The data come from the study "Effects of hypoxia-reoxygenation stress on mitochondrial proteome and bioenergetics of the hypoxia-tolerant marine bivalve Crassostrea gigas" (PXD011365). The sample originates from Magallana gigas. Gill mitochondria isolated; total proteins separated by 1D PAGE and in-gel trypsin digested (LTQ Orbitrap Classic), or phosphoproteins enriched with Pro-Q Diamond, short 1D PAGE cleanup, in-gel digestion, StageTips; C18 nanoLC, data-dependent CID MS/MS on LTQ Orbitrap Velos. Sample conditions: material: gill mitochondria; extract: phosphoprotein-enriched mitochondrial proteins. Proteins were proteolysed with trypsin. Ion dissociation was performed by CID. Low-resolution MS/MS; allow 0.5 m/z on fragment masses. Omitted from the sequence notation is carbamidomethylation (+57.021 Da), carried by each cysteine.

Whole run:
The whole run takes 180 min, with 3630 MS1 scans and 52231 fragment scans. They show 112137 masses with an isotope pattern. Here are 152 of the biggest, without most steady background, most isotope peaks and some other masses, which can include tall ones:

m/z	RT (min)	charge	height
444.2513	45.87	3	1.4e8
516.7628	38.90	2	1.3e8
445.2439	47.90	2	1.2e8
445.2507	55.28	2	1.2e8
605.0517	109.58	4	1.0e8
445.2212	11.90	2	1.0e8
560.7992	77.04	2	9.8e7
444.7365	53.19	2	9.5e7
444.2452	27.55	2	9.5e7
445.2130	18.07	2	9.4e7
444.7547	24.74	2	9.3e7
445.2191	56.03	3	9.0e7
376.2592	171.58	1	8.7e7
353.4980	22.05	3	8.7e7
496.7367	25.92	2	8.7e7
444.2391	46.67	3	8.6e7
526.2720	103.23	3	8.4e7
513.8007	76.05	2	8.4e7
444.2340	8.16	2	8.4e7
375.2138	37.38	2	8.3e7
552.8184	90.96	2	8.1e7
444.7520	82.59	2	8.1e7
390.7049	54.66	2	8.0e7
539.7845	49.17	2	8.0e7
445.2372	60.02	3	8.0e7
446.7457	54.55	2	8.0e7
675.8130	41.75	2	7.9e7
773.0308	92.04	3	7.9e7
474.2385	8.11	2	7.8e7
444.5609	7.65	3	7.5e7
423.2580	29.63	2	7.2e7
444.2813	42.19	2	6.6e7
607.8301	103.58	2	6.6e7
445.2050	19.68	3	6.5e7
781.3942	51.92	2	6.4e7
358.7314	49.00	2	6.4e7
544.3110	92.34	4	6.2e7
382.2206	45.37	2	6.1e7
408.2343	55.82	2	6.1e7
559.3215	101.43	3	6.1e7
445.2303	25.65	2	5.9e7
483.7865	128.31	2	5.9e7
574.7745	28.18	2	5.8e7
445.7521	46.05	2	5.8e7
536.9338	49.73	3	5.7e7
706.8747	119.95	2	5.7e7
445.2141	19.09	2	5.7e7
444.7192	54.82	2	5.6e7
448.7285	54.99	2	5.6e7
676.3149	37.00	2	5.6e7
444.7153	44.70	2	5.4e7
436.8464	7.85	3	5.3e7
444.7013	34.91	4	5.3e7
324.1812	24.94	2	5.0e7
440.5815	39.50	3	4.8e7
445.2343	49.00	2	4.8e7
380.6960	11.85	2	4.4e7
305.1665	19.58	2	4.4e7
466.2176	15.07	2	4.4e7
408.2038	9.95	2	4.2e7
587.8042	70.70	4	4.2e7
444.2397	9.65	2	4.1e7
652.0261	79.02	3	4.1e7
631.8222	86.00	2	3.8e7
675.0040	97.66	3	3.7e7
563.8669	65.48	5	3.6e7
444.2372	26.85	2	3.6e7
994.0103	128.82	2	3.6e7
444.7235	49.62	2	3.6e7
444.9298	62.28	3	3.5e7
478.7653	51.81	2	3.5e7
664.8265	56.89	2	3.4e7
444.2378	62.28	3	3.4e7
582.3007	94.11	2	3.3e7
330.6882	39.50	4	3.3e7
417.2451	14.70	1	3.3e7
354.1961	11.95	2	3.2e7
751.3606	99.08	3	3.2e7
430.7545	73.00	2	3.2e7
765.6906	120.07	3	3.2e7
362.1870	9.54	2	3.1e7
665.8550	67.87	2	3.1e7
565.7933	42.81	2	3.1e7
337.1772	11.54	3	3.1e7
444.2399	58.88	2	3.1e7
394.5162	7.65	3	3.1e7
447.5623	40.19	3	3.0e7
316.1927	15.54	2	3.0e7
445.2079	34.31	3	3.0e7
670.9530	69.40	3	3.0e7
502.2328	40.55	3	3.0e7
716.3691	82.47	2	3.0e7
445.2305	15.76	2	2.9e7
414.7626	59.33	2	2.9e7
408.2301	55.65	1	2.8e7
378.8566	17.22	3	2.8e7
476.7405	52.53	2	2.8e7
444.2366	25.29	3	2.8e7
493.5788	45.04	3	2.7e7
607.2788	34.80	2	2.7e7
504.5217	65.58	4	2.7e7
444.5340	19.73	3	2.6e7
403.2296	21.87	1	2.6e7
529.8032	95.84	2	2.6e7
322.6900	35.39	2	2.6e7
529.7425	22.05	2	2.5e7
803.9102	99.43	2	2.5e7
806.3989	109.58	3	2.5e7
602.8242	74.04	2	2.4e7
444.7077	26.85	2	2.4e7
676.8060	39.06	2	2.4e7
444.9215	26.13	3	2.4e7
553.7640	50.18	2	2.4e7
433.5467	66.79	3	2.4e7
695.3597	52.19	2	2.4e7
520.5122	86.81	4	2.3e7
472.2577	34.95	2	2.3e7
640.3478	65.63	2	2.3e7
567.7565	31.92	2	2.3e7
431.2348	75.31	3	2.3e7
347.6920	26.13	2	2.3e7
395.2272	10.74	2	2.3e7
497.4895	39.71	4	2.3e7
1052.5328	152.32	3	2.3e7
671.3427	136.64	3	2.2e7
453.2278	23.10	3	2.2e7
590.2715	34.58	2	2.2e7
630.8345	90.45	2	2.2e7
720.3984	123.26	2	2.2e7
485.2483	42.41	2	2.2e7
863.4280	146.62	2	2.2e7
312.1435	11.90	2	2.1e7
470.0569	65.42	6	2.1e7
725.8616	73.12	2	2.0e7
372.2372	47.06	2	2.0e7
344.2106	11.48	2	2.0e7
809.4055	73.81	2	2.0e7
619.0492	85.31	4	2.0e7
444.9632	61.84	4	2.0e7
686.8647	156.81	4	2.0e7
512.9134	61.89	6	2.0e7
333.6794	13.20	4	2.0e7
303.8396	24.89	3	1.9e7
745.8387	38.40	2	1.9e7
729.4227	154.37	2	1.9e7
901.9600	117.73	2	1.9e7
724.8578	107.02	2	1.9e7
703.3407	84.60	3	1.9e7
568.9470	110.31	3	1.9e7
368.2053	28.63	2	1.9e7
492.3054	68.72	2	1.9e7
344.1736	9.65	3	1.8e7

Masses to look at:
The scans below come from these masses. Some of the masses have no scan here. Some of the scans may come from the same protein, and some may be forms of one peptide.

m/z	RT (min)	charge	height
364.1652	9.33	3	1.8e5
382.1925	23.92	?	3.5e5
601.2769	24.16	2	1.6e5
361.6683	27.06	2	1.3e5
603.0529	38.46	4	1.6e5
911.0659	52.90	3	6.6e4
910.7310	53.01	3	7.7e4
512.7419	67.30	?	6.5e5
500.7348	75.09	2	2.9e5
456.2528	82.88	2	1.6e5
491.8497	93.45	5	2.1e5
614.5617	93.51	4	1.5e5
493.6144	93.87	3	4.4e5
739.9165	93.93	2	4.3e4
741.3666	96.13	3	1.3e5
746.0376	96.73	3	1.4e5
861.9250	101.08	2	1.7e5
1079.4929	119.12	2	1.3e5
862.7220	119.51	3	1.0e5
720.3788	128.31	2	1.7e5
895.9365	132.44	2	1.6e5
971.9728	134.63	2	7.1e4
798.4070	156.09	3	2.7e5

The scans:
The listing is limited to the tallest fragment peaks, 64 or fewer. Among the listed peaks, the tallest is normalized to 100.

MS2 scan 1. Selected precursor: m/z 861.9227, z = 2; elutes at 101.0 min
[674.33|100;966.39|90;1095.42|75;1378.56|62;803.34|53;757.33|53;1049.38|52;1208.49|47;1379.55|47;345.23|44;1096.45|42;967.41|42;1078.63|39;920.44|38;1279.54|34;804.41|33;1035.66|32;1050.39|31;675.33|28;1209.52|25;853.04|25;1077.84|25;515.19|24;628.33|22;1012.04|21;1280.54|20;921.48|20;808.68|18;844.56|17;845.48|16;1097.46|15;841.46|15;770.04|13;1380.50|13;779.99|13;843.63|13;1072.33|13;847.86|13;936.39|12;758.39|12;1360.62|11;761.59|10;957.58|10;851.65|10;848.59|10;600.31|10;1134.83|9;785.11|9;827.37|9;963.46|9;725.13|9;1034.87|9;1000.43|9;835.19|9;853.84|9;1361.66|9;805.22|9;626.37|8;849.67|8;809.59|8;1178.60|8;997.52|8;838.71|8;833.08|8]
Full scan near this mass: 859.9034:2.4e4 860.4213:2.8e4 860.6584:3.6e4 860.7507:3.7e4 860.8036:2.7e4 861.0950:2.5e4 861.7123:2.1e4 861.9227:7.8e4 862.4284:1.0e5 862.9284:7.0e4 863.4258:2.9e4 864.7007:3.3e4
Plausible peptides:
1. ALGAMALEYEPTMPTK, very high, 99%
Matched peaks:
ion	m/z
y3+	345.23
y6+	674.33
y7+	803.34
y8+	966.39
y9+	1095.42
y10+	1208.49
y11+	1279.54
y14++	770.04
b6+	515.19
b7+	628.33
b8+	757.33
b9+	920.44
b10+	1049.38
b13+	1378.56
b13-H2O+	1360.62
a7+	600.31
p-H2O++	853.04
y6+ isotope	675.33
b8+ isotope	758.39
y7+ isotope	804.41
b9+ isotope	921.48
y8+ isotope	967.41
b10+ isotope	1050.39
y9+ isotope	1096.45
y10+ isotope	1209.52
y11+ isotope	1280.54
b13-H2O+ isotope	1361.66
b13+ isotope	1379.55

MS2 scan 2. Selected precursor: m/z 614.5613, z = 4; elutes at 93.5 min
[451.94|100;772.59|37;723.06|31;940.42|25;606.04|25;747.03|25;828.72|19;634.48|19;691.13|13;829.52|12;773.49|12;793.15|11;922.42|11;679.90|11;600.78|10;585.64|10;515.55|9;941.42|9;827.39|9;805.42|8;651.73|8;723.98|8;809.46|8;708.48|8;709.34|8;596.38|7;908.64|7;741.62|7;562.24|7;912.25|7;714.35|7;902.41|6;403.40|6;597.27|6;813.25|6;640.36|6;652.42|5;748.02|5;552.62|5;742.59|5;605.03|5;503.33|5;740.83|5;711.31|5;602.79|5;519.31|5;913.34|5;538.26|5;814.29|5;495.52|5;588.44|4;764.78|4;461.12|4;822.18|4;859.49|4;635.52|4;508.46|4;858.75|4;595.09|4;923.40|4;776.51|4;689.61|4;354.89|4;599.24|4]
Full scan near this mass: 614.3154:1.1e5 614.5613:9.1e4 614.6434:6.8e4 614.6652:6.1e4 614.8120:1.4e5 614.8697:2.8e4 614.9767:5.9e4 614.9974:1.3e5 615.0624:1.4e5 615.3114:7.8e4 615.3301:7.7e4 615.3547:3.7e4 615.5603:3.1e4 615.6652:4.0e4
Plausible peptides:
1. GCNSHWAVYIGKDEVVHLVGSK, very high, 99%
Matched peaks:
ion	m/z
y5+	503.33
y6+	640.36
y11++	606.04
y12++	634.48
y13++	691.13
y14++	772.59
y14+++	515.55
y18+++	679.90
y20+++	747.03
b8+	912.25
b14++	809.46
b8+ isotope	913.34

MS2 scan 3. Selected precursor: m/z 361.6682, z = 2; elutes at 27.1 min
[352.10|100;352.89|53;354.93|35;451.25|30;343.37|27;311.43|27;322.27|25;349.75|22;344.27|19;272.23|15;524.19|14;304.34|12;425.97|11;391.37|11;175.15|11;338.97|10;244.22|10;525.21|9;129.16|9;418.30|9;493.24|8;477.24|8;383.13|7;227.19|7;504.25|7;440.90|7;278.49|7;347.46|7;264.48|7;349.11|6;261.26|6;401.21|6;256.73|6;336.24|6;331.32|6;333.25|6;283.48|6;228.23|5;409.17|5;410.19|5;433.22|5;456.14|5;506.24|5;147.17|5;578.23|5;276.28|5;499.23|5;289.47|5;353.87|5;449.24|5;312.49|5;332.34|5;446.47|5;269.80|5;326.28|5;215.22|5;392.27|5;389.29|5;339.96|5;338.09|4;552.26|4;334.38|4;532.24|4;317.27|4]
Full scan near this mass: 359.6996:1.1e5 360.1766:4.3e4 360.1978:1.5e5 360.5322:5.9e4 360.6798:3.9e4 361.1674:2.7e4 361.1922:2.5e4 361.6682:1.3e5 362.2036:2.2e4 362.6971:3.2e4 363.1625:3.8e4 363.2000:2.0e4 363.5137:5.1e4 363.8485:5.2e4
Plausible peptides: no confident match

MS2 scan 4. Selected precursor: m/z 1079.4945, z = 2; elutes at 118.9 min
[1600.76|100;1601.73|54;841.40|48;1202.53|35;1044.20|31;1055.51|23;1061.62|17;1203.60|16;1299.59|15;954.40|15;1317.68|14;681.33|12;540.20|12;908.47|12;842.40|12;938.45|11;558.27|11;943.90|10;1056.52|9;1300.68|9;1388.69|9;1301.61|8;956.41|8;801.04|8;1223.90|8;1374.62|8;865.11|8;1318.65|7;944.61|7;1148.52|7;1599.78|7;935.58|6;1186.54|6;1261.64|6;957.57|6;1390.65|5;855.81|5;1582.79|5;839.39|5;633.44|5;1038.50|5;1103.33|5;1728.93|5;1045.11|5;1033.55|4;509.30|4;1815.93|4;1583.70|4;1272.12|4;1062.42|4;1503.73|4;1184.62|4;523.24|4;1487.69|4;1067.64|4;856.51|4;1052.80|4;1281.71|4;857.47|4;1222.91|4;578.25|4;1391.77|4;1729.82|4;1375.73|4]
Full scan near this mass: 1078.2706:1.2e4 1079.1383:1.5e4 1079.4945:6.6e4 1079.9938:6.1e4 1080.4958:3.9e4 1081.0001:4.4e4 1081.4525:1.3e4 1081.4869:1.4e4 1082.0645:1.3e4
Plausible peptides:
1. DGVASQPDSVFTICGDTFNK, very high, 99%
Matched peaks:
ion	m/z
y4+	509.30
y6+	681.33
y7+	841.40
y8+	954.40
y9+	1055.51
y10+	1202.53
y11+	1301.61
y12+	1388.69
y13+	1503.73
y14+	1600.76
y14++	801.04
y15+	1728.93
y15++	865.11
y16+	1815.93
y16++	908.47
y17++	943.90
b6+	558.27
b10+	956.41
b13+	1317.68
y9-NH3+	1038.50
y10-H2O+	1184.62
y14-H2O+	1582.79
b6-H2O+	540.20
b9-H2O+	839.39
b10-H2O+	938.45
b12-H2O+	1186.54
b13-H2O+	1299.59
y7+ isotope	842.40
b10+ isotope	957.57
y9+ isotope	1056.52
y10+ isotope	1203.60
b13-H2O+ isotope	1300.68
b13+ isotope	1318.65
y14+ isotope	1601.73
y15+ isotope	1729.82

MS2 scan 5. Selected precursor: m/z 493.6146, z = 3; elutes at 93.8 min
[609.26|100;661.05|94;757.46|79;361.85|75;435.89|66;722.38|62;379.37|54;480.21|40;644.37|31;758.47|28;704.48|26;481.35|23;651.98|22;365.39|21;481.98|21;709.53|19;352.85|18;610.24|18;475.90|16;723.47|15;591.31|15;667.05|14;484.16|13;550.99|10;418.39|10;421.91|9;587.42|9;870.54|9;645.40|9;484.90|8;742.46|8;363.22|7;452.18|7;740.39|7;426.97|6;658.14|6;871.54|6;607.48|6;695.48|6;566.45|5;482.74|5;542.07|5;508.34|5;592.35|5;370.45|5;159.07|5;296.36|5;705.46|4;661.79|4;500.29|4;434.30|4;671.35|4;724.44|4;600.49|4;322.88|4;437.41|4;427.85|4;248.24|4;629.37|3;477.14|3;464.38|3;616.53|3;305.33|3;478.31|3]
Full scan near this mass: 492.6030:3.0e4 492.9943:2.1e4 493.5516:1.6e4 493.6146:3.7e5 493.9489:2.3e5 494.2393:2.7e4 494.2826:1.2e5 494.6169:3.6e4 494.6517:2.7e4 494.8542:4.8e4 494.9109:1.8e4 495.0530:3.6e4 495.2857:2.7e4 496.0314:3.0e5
Plausible peptides:
1. ASFKPLLLETMTK, very high, 99%
Matched peaks:
ion	m/z
y2+	248.24
y4+	480.21
y5+	609.26
y6+	722.38
y6++	361.85
y7++	418.39
y10++	587.42
y11++	661.05
y12++	704.48
b2+	159.07
b4+	434.30
b6+	644.37
b6++	322.88
b7+	757.46
b7++	379.37
b8+	870.54
b8++	435.89
b9++	500.29
b10++	550.99
b11++	616.53
b12++	667.05
y5-H2O+	591.31
y6-H2O++	352.85
y11-H2O++	651.98
b7-NH3+	740.39
y5+ isotope	610.24
b6+ isotope	645.40
y6+ isotope	723.47
b7+ isotope	758.47
b8+ isotope	871.54

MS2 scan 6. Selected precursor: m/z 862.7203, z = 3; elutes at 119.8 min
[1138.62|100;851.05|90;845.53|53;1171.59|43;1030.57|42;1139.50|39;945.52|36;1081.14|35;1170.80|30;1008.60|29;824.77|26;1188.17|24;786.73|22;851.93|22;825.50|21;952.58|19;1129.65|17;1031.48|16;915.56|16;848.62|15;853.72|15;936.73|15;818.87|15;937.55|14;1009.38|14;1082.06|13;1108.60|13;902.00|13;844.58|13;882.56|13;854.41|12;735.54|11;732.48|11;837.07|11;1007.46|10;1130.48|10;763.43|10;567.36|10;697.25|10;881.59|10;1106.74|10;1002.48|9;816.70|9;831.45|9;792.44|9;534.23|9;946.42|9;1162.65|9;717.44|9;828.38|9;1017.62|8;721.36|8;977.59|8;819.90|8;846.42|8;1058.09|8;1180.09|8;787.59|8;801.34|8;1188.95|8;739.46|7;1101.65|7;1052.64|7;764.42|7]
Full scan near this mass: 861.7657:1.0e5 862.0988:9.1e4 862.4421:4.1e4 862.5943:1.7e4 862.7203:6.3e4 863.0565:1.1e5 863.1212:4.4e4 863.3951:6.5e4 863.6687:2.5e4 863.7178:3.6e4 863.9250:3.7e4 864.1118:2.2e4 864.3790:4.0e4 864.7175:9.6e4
Plausible peptides:
1. NPVDTGIQCVQEMSEHEINTER, high, 90%
Matched peaks:
ion	m/z
y13++	801.34
y14++	881.59
y15++	945.52
y17++	1030.57
y18++	1081.14
y19++	1138.62
y20++	1188.17
b7+	697.25
b8+	825.50

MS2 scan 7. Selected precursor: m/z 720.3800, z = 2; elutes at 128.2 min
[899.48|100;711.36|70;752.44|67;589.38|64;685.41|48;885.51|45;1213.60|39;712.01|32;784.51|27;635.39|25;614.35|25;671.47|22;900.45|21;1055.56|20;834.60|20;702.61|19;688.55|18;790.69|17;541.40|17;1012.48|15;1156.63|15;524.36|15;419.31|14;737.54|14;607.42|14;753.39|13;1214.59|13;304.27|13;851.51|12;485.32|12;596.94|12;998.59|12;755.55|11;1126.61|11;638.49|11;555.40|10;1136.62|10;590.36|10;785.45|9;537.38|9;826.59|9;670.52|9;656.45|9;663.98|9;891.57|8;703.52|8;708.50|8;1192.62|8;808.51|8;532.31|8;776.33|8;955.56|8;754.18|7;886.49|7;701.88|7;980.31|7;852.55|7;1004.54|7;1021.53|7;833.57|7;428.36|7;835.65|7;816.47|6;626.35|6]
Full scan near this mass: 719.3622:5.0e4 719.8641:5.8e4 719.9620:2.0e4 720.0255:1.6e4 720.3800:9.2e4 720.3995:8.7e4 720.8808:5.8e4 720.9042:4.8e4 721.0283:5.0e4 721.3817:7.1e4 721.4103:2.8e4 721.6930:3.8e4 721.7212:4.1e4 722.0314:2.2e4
Plausible peptides:
1. LLSNLFYGLDER, very high, 99%
Matched peaks:
ion	m/z
y2+	304.27
y3+	419.31
y4+	532.31
y5+	589.38
y6+	752.44
y7+	899.48
y8+	1012.48
y9+	1126.61
y10+	1213.60
y10++	607.42
y11++	663.98
b4+	428.36
b5+	541.40
b6+	688.55
b7+	851.51
b9+	1021.53
b10+	1136.62
b5-NH3+	524.36
b6-H2O+	670.52
b6-NH3+	671.47
b7-H2O+	833.57
b7-NH3+	834.60
b8-NH3+	891.57
b9-NH3+	1004.54
p-H2O++	711.36
y5+ isotope	590.36
y6+ isotope	753.39
b7-NH3+ isotope	835.65
b7+ isotope	852.55
y7+ isotope	900.45
y10+ isotope	1214.59

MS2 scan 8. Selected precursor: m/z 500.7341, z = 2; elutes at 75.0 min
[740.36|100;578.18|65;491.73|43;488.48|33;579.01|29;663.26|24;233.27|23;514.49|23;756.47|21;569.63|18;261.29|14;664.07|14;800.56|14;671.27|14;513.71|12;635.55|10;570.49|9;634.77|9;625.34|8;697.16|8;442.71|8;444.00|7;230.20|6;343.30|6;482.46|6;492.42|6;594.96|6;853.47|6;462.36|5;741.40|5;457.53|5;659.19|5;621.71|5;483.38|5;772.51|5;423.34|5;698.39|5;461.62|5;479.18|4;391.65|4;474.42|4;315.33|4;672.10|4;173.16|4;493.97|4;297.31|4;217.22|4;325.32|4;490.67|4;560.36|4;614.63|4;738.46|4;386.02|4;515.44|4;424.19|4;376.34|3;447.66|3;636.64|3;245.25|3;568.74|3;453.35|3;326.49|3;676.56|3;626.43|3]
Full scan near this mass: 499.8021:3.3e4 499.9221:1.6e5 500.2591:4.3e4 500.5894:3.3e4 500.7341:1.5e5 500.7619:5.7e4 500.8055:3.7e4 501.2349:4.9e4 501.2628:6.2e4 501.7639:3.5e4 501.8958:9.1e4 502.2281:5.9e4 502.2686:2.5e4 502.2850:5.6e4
Plausible peptides:
1. FLDSDFEK, very low, 35%
Matched peaks:
ion	m/z
y3+	423.34
y5+	625.34
y6+	740.36
y7+	853.47
b2+	261.29
b3+	376.34
b5+	578.18
b5-H2O+	560.36
a2+	233.27
p-H2O++	491.73
b5+ isotope	579.01
y5+ isotope	626.43
y6+ isotope	741.40

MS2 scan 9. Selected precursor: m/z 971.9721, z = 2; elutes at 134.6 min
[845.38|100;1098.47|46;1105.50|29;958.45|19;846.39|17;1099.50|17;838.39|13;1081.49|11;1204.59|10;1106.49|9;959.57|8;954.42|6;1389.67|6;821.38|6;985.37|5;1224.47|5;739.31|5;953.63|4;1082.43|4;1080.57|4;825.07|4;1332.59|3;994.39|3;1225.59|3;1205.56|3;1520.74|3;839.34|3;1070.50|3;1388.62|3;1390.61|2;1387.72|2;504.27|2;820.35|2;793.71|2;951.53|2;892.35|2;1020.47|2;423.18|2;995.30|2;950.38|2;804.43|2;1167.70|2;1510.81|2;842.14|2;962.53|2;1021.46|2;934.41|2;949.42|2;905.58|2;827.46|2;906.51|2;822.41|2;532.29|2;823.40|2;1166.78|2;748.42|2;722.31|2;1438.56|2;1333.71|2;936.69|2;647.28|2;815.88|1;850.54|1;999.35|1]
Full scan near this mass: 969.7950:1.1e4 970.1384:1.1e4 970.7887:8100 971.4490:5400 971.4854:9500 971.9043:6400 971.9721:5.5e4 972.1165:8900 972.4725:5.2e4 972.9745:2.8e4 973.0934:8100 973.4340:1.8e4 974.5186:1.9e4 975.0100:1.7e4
Plausible peptides:
1. FFQMGQVFIPTDVEER, very high, 99%
Matched peaks:
ion	m/z
y4+	532.29
y5+	647.28
y7+	845.38
y8+	958.45
y9+	1105.50
y10+	1204.59
y11+	1332.59
y12+	1389.67
y13+	1520.74
y14++	825.07
b6+	739.31
b7+	838.39
b8+	985.37
b9+	1098.47
b7-H2O+	820.35
b7-NH3+	821.38
b9-H2O+	1080.57
b9-NH3+	1081.49
a9+	1070.50
b7-NH3+ isotope	822.41
b7+ isotope	839.34
y7+ isotope	846.39
y8+ isotope	959.57
b9-NH3+ isotope	1082.43
b9+ isotope	1099.50
y9+ isotope	1106.49
y10+ isotope	1205.56
y11+ isotope	1333.71
y12+ isotope	1390.61

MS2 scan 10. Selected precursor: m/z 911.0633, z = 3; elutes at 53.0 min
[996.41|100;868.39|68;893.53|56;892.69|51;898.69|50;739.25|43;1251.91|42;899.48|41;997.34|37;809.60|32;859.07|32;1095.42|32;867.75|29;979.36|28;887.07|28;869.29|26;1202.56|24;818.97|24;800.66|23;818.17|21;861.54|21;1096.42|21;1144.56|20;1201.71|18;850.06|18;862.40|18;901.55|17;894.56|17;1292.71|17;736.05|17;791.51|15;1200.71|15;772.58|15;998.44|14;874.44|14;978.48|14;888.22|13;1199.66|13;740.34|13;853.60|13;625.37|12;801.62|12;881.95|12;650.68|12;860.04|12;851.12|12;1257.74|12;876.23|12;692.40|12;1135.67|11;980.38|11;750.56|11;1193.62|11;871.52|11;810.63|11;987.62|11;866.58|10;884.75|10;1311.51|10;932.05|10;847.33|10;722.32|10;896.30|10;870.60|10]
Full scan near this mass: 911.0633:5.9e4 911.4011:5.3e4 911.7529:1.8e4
Plausible peptides:
1. EVVDSSEQDKNSTSEVQEN[+0.9840]YEDAK, low, 45%
2. EVVDSSEQDKNSTSEVQENYEDAK as its M+1 isotope, very low, 25%
3. EVVDSSEQDKN[+0.9840]STSEVQENYEDAK, very low, 20%
4. EVVDSSEQ[+0.9840]DKNSTSEVQENYEDAK, very low, 5%
Matched peaks for the leading candidate:
ion	m/z
y5+	625.37
y21++	1202.56
y22++	1251.91
b8+	874.44
b16++	867.75
b17++	932.05
b18++	996.41
b20++	1135.67
b22++	1257.74
y8-H2O+	979.36
b16-H2O++	859.07
y8-H2O+ isotope	980.38

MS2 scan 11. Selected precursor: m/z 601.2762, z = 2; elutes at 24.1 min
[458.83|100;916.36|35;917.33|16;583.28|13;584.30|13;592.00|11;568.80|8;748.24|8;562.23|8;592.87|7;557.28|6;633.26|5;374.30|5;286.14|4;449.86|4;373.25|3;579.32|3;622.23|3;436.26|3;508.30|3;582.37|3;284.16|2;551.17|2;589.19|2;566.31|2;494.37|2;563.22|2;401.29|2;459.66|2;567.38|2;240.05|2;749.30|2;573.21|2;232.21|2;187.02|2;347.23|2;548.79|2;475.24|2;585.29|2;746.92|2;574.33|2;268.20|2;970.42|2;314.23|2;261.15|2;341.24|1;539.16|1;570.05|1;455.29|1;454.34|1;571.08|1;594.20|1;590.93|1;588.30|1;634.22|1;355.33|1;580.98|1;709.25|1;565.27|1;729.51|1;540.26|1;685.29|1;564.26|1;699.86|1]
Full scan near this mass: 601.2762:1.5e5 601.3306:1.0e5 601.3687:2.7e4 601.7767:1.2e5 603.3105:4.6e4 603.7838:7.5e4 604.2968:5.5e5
Plausible peptides:
1. EGVPADASQDGR, very high, 99%
Matched peaks:
ion	m/z
y5+	562.23
y6+	633.26
y7+	748.24
y9+	916.36
y9++	458.83
y10++	508.30
b3+	286.14
b5-H2O+	436.26
b6-H2O+	551.17
b7-H2O+	622.23
p-H2O++	592.00
y5+ isotope	563.22
y6+ isotope	634.22
y7+ isotope	749.30
y9+ isotope	917.33

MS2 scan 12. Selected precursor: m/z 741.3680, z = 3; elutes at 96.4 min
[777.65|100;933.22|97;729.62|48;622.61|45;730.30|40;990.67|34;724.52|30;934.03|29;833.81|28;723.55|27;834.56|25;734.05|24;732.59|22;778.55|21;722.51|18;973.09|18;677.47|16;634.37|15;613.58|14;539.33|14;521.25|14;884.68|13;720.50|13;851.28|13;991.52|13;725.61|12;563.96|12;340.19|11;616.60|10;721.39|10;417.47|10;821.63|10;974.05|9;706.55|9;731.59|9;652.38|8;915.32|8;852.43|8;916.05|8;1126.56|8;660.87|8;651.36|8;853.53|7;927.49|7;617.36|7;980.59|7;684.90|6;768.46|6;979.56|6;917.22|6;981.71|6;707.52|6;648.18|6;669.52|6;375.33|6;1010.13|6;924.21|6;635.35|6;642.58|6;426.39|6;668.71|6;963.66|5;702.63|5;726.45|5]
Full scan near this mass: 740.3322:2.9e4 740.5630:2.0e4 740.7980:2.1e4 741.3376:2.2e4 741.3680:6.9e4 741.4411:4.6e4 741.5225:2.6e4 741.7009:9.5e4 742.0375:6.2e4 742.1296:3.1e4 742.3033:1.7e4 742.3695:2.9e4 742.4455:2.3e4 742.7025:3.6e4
Plausible peptides:
1. QNDPTLSLQVCDEPLHSLR, very high, 99%
Matched peaks:
ion	m/z
y3+	375.33
y6+	722.51
y7++	426.39
y9+	1126.56
y9++	563.96
y10++	613.58
y12++	734.05
y13++	777.65
y14++	833.81
y15++	884.68
y16++	933.22
y16+++	622.61
y17++	990.67
y17+++	660.87
b6+	669.52
y13-H2O++	768.46
b3-H2O+	340.19
b6-H2O+	651.36
b6-NH3+	652.38
b9-H2O+	979.56
y11++ or b12-H2O++	677.47
y7+ or b8-H2O+	851.28

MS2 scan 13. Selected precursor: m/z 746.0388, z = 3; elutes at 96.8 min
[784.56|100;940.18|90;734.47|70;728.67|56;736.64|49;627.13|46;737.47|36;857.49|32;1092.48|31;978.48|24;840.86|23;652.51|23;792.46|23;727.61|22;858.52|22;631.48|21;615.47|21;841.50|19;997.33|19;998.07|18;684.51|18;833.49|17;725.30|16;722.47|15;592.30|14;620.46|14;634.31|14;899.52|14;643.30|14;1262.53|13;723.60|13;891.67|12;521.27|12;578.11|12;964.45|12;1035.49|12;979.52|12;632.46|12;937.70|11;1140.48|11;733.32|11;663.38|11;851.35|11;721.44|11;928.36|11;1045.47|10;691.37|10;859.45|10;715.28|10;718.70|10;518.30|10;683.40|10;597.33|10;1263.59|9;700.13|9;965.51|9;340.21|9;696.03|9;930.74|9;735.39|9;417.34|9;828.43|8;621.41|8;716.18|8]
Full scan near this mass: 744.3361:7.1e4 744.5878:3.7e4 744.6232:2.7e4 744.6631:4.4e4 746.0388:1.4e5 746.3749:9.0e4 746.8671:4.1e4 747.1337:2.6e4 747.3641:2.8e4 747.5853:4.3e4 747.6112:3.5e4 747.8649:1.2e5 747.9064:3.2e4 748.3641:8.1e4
Plausible peptides: none found

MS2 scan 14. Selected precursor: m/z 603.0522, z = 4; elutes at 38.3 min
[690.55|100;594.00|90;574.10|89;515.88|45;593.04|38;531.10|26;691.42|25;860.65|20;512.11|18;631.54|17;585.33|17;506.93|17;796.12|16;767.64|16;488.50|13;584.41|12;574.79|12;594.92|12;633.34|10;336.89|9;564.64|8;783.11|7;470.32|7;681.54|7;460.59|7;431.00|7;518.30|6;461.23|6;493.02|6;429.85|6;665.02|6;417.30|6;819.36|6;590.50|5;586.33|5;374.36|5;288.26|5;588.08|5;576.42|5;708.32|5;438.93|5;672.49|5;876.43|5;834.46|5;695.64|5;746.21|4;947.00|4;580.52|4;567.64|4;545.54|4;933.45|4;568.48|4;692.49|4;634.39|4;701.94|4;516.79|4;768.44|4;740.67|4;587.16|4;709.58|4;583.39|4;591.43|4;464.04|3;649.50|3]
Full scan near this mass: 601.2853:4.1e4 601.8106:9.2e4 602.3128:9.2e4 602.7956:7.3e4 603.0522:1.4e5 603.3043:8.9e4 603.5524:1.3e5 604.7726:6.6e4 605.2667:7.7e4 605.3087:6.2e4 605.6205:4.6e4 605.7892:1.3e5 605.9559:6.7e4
Plausible peptides:
1. PKKEDLSKPSGPDPGGEGDTELR, very high, 99%
Matched peaks:
ion	m/z
y2+	288.26
y3+	417.30
y4+	518.30
y5+	633.34
y7+	819.36
y8+	876.43
y9+	933.45
y10++	515.88
b11++	584.41
b15++	767.64
b16++	796.12
b16+++	531.10
b17++	860.65
b17+++	574.10
b18+++	593.04
b19+++	631.54
b15+++ or b9++	512.11
b13++ or y6+	690.55
y5+ isotope	634.39

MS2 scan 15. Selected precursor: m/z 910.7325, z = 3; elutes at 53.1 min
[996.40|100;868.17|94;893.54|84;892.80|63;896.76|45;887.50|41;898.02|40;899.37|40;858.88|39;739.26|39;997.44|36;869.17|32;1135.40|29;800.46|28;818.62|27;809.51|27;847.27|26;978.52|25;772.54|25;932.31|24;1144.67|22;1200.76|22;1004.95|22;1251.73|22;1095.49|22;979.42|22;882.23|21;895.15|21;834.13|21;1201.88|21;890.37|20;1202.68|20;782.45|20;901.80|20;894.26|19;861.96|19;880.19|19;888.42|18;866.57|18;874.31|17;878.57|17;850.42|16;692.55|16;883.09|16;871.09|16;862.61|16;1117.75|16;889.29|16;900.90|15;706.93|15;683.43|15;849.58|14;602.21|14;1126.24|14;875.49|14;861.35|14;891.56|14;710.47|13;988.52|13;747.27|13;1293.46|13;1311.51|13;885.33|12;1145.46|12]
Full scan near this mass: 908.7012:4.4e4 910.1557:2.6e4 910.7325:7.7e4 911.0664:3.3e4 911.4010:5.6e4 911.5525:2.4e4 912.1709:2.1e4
Plausible peptides:
1. EVVDSSEQDKNSTSEVQENYEDAK, very high, 99%
Matched peaks:
ion	m/z
y6+	739.26
y8+	996.40
y9+	1095.49
y11+	1311.51
y12++	706.93
y20++	1144.67
y22++	1251.73
b8+	874.31
b13++	710.47
b15++	818.62
b16-H2O++	858.88
y7+ or b16++	868.17
y8+ isotope	997.44

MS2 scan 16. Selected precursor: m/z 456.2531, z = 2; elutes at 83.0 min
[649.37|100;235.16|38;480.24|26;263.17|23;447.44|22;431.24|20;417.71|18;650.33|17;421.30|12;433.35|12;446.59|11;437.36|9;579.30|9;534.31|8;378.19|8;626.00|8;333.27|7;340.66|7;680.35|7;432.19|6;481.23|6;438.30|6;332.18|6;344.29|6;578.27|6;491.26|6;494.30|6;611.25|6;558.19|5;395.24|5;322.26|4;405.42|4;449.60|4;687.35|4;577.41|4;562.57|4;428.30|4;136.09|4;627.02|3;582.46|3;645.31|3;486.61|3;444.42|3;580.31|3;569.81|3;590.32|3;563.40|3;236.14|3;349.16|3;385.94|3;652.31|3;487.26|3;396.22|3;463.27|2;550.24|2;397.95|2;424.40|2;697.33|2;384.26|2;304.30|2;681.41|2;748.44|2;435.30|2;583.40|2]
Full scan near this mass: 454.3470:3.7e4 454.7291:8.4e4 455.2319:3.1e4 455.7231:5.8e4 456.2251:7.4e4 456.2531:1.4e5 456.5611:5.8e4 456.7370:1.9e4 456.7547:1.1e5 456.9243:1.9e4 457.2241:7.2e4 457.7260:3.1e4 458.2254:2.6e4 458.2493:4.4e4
Plausible peptides:
1. YVDIVFR, very high, 99%
Matched peaks:
ion	m/z
y2+	322.26
y3+	421.30
y4+	534.31
y5+	649.37
y6+	748.44
b2+	263.17
b3+	378.19
b4+	491.26
b5+	590.32
a2+	235.16
p-H2O++	447.44
y5+ isotope	650.33

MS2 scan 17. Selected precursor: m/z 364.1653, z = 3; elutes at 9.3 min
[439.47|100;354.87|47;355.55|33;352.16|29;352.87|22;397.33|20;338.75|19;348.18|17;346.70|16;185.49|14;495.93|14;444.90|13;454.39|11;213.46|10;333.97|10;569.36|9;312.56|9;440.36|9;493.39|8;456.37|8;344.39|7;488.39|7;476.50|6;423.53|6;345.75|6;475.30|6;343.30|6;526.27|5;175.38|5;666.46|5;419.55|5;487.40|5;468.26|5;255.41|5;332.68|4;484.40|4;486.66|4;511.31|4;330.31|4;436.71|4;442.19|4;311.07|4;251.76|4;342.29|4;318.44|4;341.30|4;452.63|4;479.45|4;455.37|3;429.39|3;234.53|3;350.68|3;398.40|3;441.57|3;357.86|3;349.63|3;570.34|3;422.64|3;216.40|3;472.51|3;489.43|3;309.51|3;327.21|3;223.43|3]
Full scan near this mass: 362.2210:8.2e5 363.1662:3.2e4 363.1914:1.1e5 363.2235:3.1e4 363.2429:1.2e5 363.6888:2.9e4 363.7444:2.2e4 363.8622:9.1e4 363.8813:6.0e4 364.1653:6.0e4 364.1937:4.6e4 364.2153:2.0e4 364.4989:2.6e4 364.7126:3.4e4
Plausible peptides:
1. DSHQPEYSK, high, 90%
Matched peaks:
ion	m/z
y3+	397.33
y4+	526.27
y5++	312.56
y7++	444.90
b4+	468.26
b6-H2O++	338.75
y3+ isotope	398.40

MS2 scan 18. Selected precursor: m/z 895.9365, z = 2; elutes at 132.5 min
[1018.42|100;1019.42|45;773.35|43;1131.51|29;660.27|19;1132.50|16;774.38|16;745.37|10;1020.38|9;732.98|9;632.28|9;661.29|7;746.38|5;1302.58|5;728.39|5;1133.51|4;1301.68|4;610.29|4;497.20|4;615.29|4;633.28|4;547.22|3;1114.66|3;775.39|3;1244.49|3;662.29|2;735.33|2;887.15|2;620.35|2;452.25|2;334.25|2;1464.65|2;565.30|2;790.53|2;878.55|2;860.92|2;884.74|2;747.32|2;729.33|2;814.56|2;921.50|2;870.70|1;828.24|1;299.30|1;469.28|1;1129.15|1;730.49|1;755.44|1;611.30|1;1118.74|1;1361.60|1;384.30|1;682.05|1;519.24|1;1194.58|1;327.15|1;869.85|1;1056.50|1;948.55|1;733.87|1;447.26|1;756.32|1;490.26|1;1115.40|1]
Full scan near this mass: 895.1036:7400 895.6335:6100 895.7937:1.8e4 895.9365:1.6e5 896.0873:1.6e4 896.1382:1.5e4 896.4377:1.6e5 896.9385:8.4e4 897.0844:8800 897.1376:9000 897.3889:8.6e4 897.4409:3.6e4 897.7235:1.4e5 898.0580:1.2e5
Plausible peptides:
1. YYYGIIPWDSESGLK, very high, 99%
Matched peaks:
ion	m/z
y6+	620.35
y7+	735.33
y9+	1018.42
y10+	1131.51
y11+	1244.49
y12+	1301.68
y13++	732.98
b4+	547.22
b5+	660.27
b6+	773.35
b8+	1056.50
y10-NH3+	1114.66
a5+	632.28
a6+	745.37
b5+ isotope	661.29
b6+ isotope	774.38
y9+ isotope	1019.42
y10+ isotope	1132.50

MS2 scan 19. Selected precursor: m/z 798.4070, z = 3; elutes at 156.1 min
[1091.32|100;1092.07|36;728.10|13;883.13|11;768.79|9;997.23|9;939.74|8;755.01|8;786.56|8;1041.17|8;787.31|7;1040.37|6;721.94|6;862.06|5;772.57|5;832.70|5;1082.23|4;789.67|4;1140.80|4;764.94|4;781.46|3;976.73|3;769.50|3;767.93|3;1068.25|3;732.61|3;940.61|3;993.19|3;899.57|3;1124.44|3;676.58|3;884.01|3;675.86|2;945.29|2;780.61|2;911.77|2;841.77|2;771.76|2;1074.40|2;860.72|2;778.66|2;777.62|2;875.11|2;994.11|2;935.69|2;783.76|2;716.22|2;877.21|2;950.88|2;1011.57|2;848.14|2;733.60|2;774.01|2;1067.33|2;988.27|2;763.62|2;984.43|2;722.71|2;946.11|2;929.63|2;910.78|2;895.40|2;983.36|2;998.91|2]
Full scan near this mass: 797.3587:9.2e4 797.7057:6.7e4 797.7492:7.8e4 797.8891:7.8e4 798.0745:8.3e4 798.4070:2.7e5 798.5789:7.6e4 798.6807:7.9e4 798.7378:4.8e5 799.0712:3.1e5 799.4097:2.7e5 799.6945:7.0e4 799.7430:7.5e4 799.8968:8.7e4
Plausible peptides:
1. IVTSDLTEAIDNISHFEGYLR, very high, 99%
Matched peaks:
ion	m/z
y15++	883.13
y16++	939.74
y17++	997.23
y19++	1091.32
b14-H2O++ or y19+++	728.10

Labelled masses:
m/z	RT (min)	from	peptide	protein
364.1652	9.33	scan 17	DSHQPEYSK	EF-hand domain-containing protein (A0A8W8HVX8)
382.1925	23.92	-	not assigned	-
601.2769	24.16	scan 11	EGVPADASQDGR	RING-type E3 ubiquitin transferase (A0A8W8KD57)
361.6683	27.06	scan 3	not assigned	-
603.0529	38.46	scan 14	PKKEDLSKPSGPDPGGEGDTELR	EF-hand domain-containing protein (A0A8W8HVX8)
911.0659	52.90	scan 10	EVVDSSEQDKNSTSEVQEN[+0.9840]YEDAK (modification uncertain)	palmitoyl-protein hydrolase (A0A8W8I4F8)
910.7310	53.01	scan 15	EVVDSSEQDKNSTSEVQENYEDAK	palmitoyl-protein hydrolase (A0A8W8I4F8)
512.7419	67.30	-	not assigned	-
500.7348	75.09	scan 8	FLDSDFEK (only a guess)	CABIT domain-containing protein (A0A8W8KLW0), if the peptide is right
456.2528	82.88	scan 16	YVDIVFR	EF-hand domain-containing protein (A0A8W8HVX8)
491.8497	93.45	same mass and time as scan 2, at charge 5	GCNSHWAVYIGKDEVVHLVGSK	LRAT domain-containing protein (A0A8W8L634)
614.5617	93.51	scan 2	GCNSHWAVYIGKDEVVHLVGSK	LRAT domain-containing protein (A0A8W8L634)
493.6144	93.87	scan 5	ASFKPLLLETMTK	EF-hand domain-containing protein (A0A8W8HVX8)
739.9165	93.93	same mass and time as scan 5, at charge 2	ASFKPLLLETMTK	EF-hand domain-containing protein (A0A8W8HVX8)
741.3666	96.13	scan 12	QNDPTLSLQVCDEPLHSLR	Dynein intermediate chain 3, ciliary (A0A8W8KHQ8)
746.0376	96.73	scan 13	not assigned	-
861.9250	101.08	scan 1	ALGAMALEYEPTMPTK	Dynein intermediate chain 3, ciliary (A0A8W8KHQ8)
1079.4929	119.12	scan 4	DGVASQPDSVFTICGDTFNK	LRAT domain-containing protein (A0A8W8L634)
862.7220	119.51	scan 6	NPVDTGIQCVQEMSEHEINTER	Dynein intermediate chain 3, ciliary (A0A8W8KHQ8)
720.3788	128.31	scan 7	LLSNLFYGLDER	Eukaryotic translation initiation factor 3 subunit M (A0A8W8MYJ5)
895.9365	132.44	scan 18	YYYGIIPWDSESGLK	EF-hand domain-containing protein (A0A8W8HVX8)
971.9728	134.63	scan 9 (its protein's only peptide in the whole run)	FFQMGQVFIPTDVEER	Band 7 domain-containing protein (A0A8W8KLJ8) (rests on one peptide)
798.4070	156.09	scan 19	IVTSDLTEAIDNISHFEGYLR	CABIT domain-containing protein (A0A8W8KLW0)

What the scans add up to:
- Scans 1, 6 and 12: 3 peptides of Dynein intermediate chain 3, ciliary (A0A8W8KHQ8, Magallana gigas). These scans cover residues 45-66, 316-331 and 440-458 of its 604 residues.
- Scans 2 and 4: 2 peptides of LRAT domain-containing protein (A0A8W8L634, Magallana gigas). These scans cover residues 30-51 and 53-72 of its 194 residues.
- Scans 5, 14, 16, 17 and 18: 5 peptides of EF-hand domain-containing protein (A0A8W8HVX8, Magallana gigas). These scans cover residues 2-24, 118-132, 194-206, 328-334 and 522-530 of its 659 residues.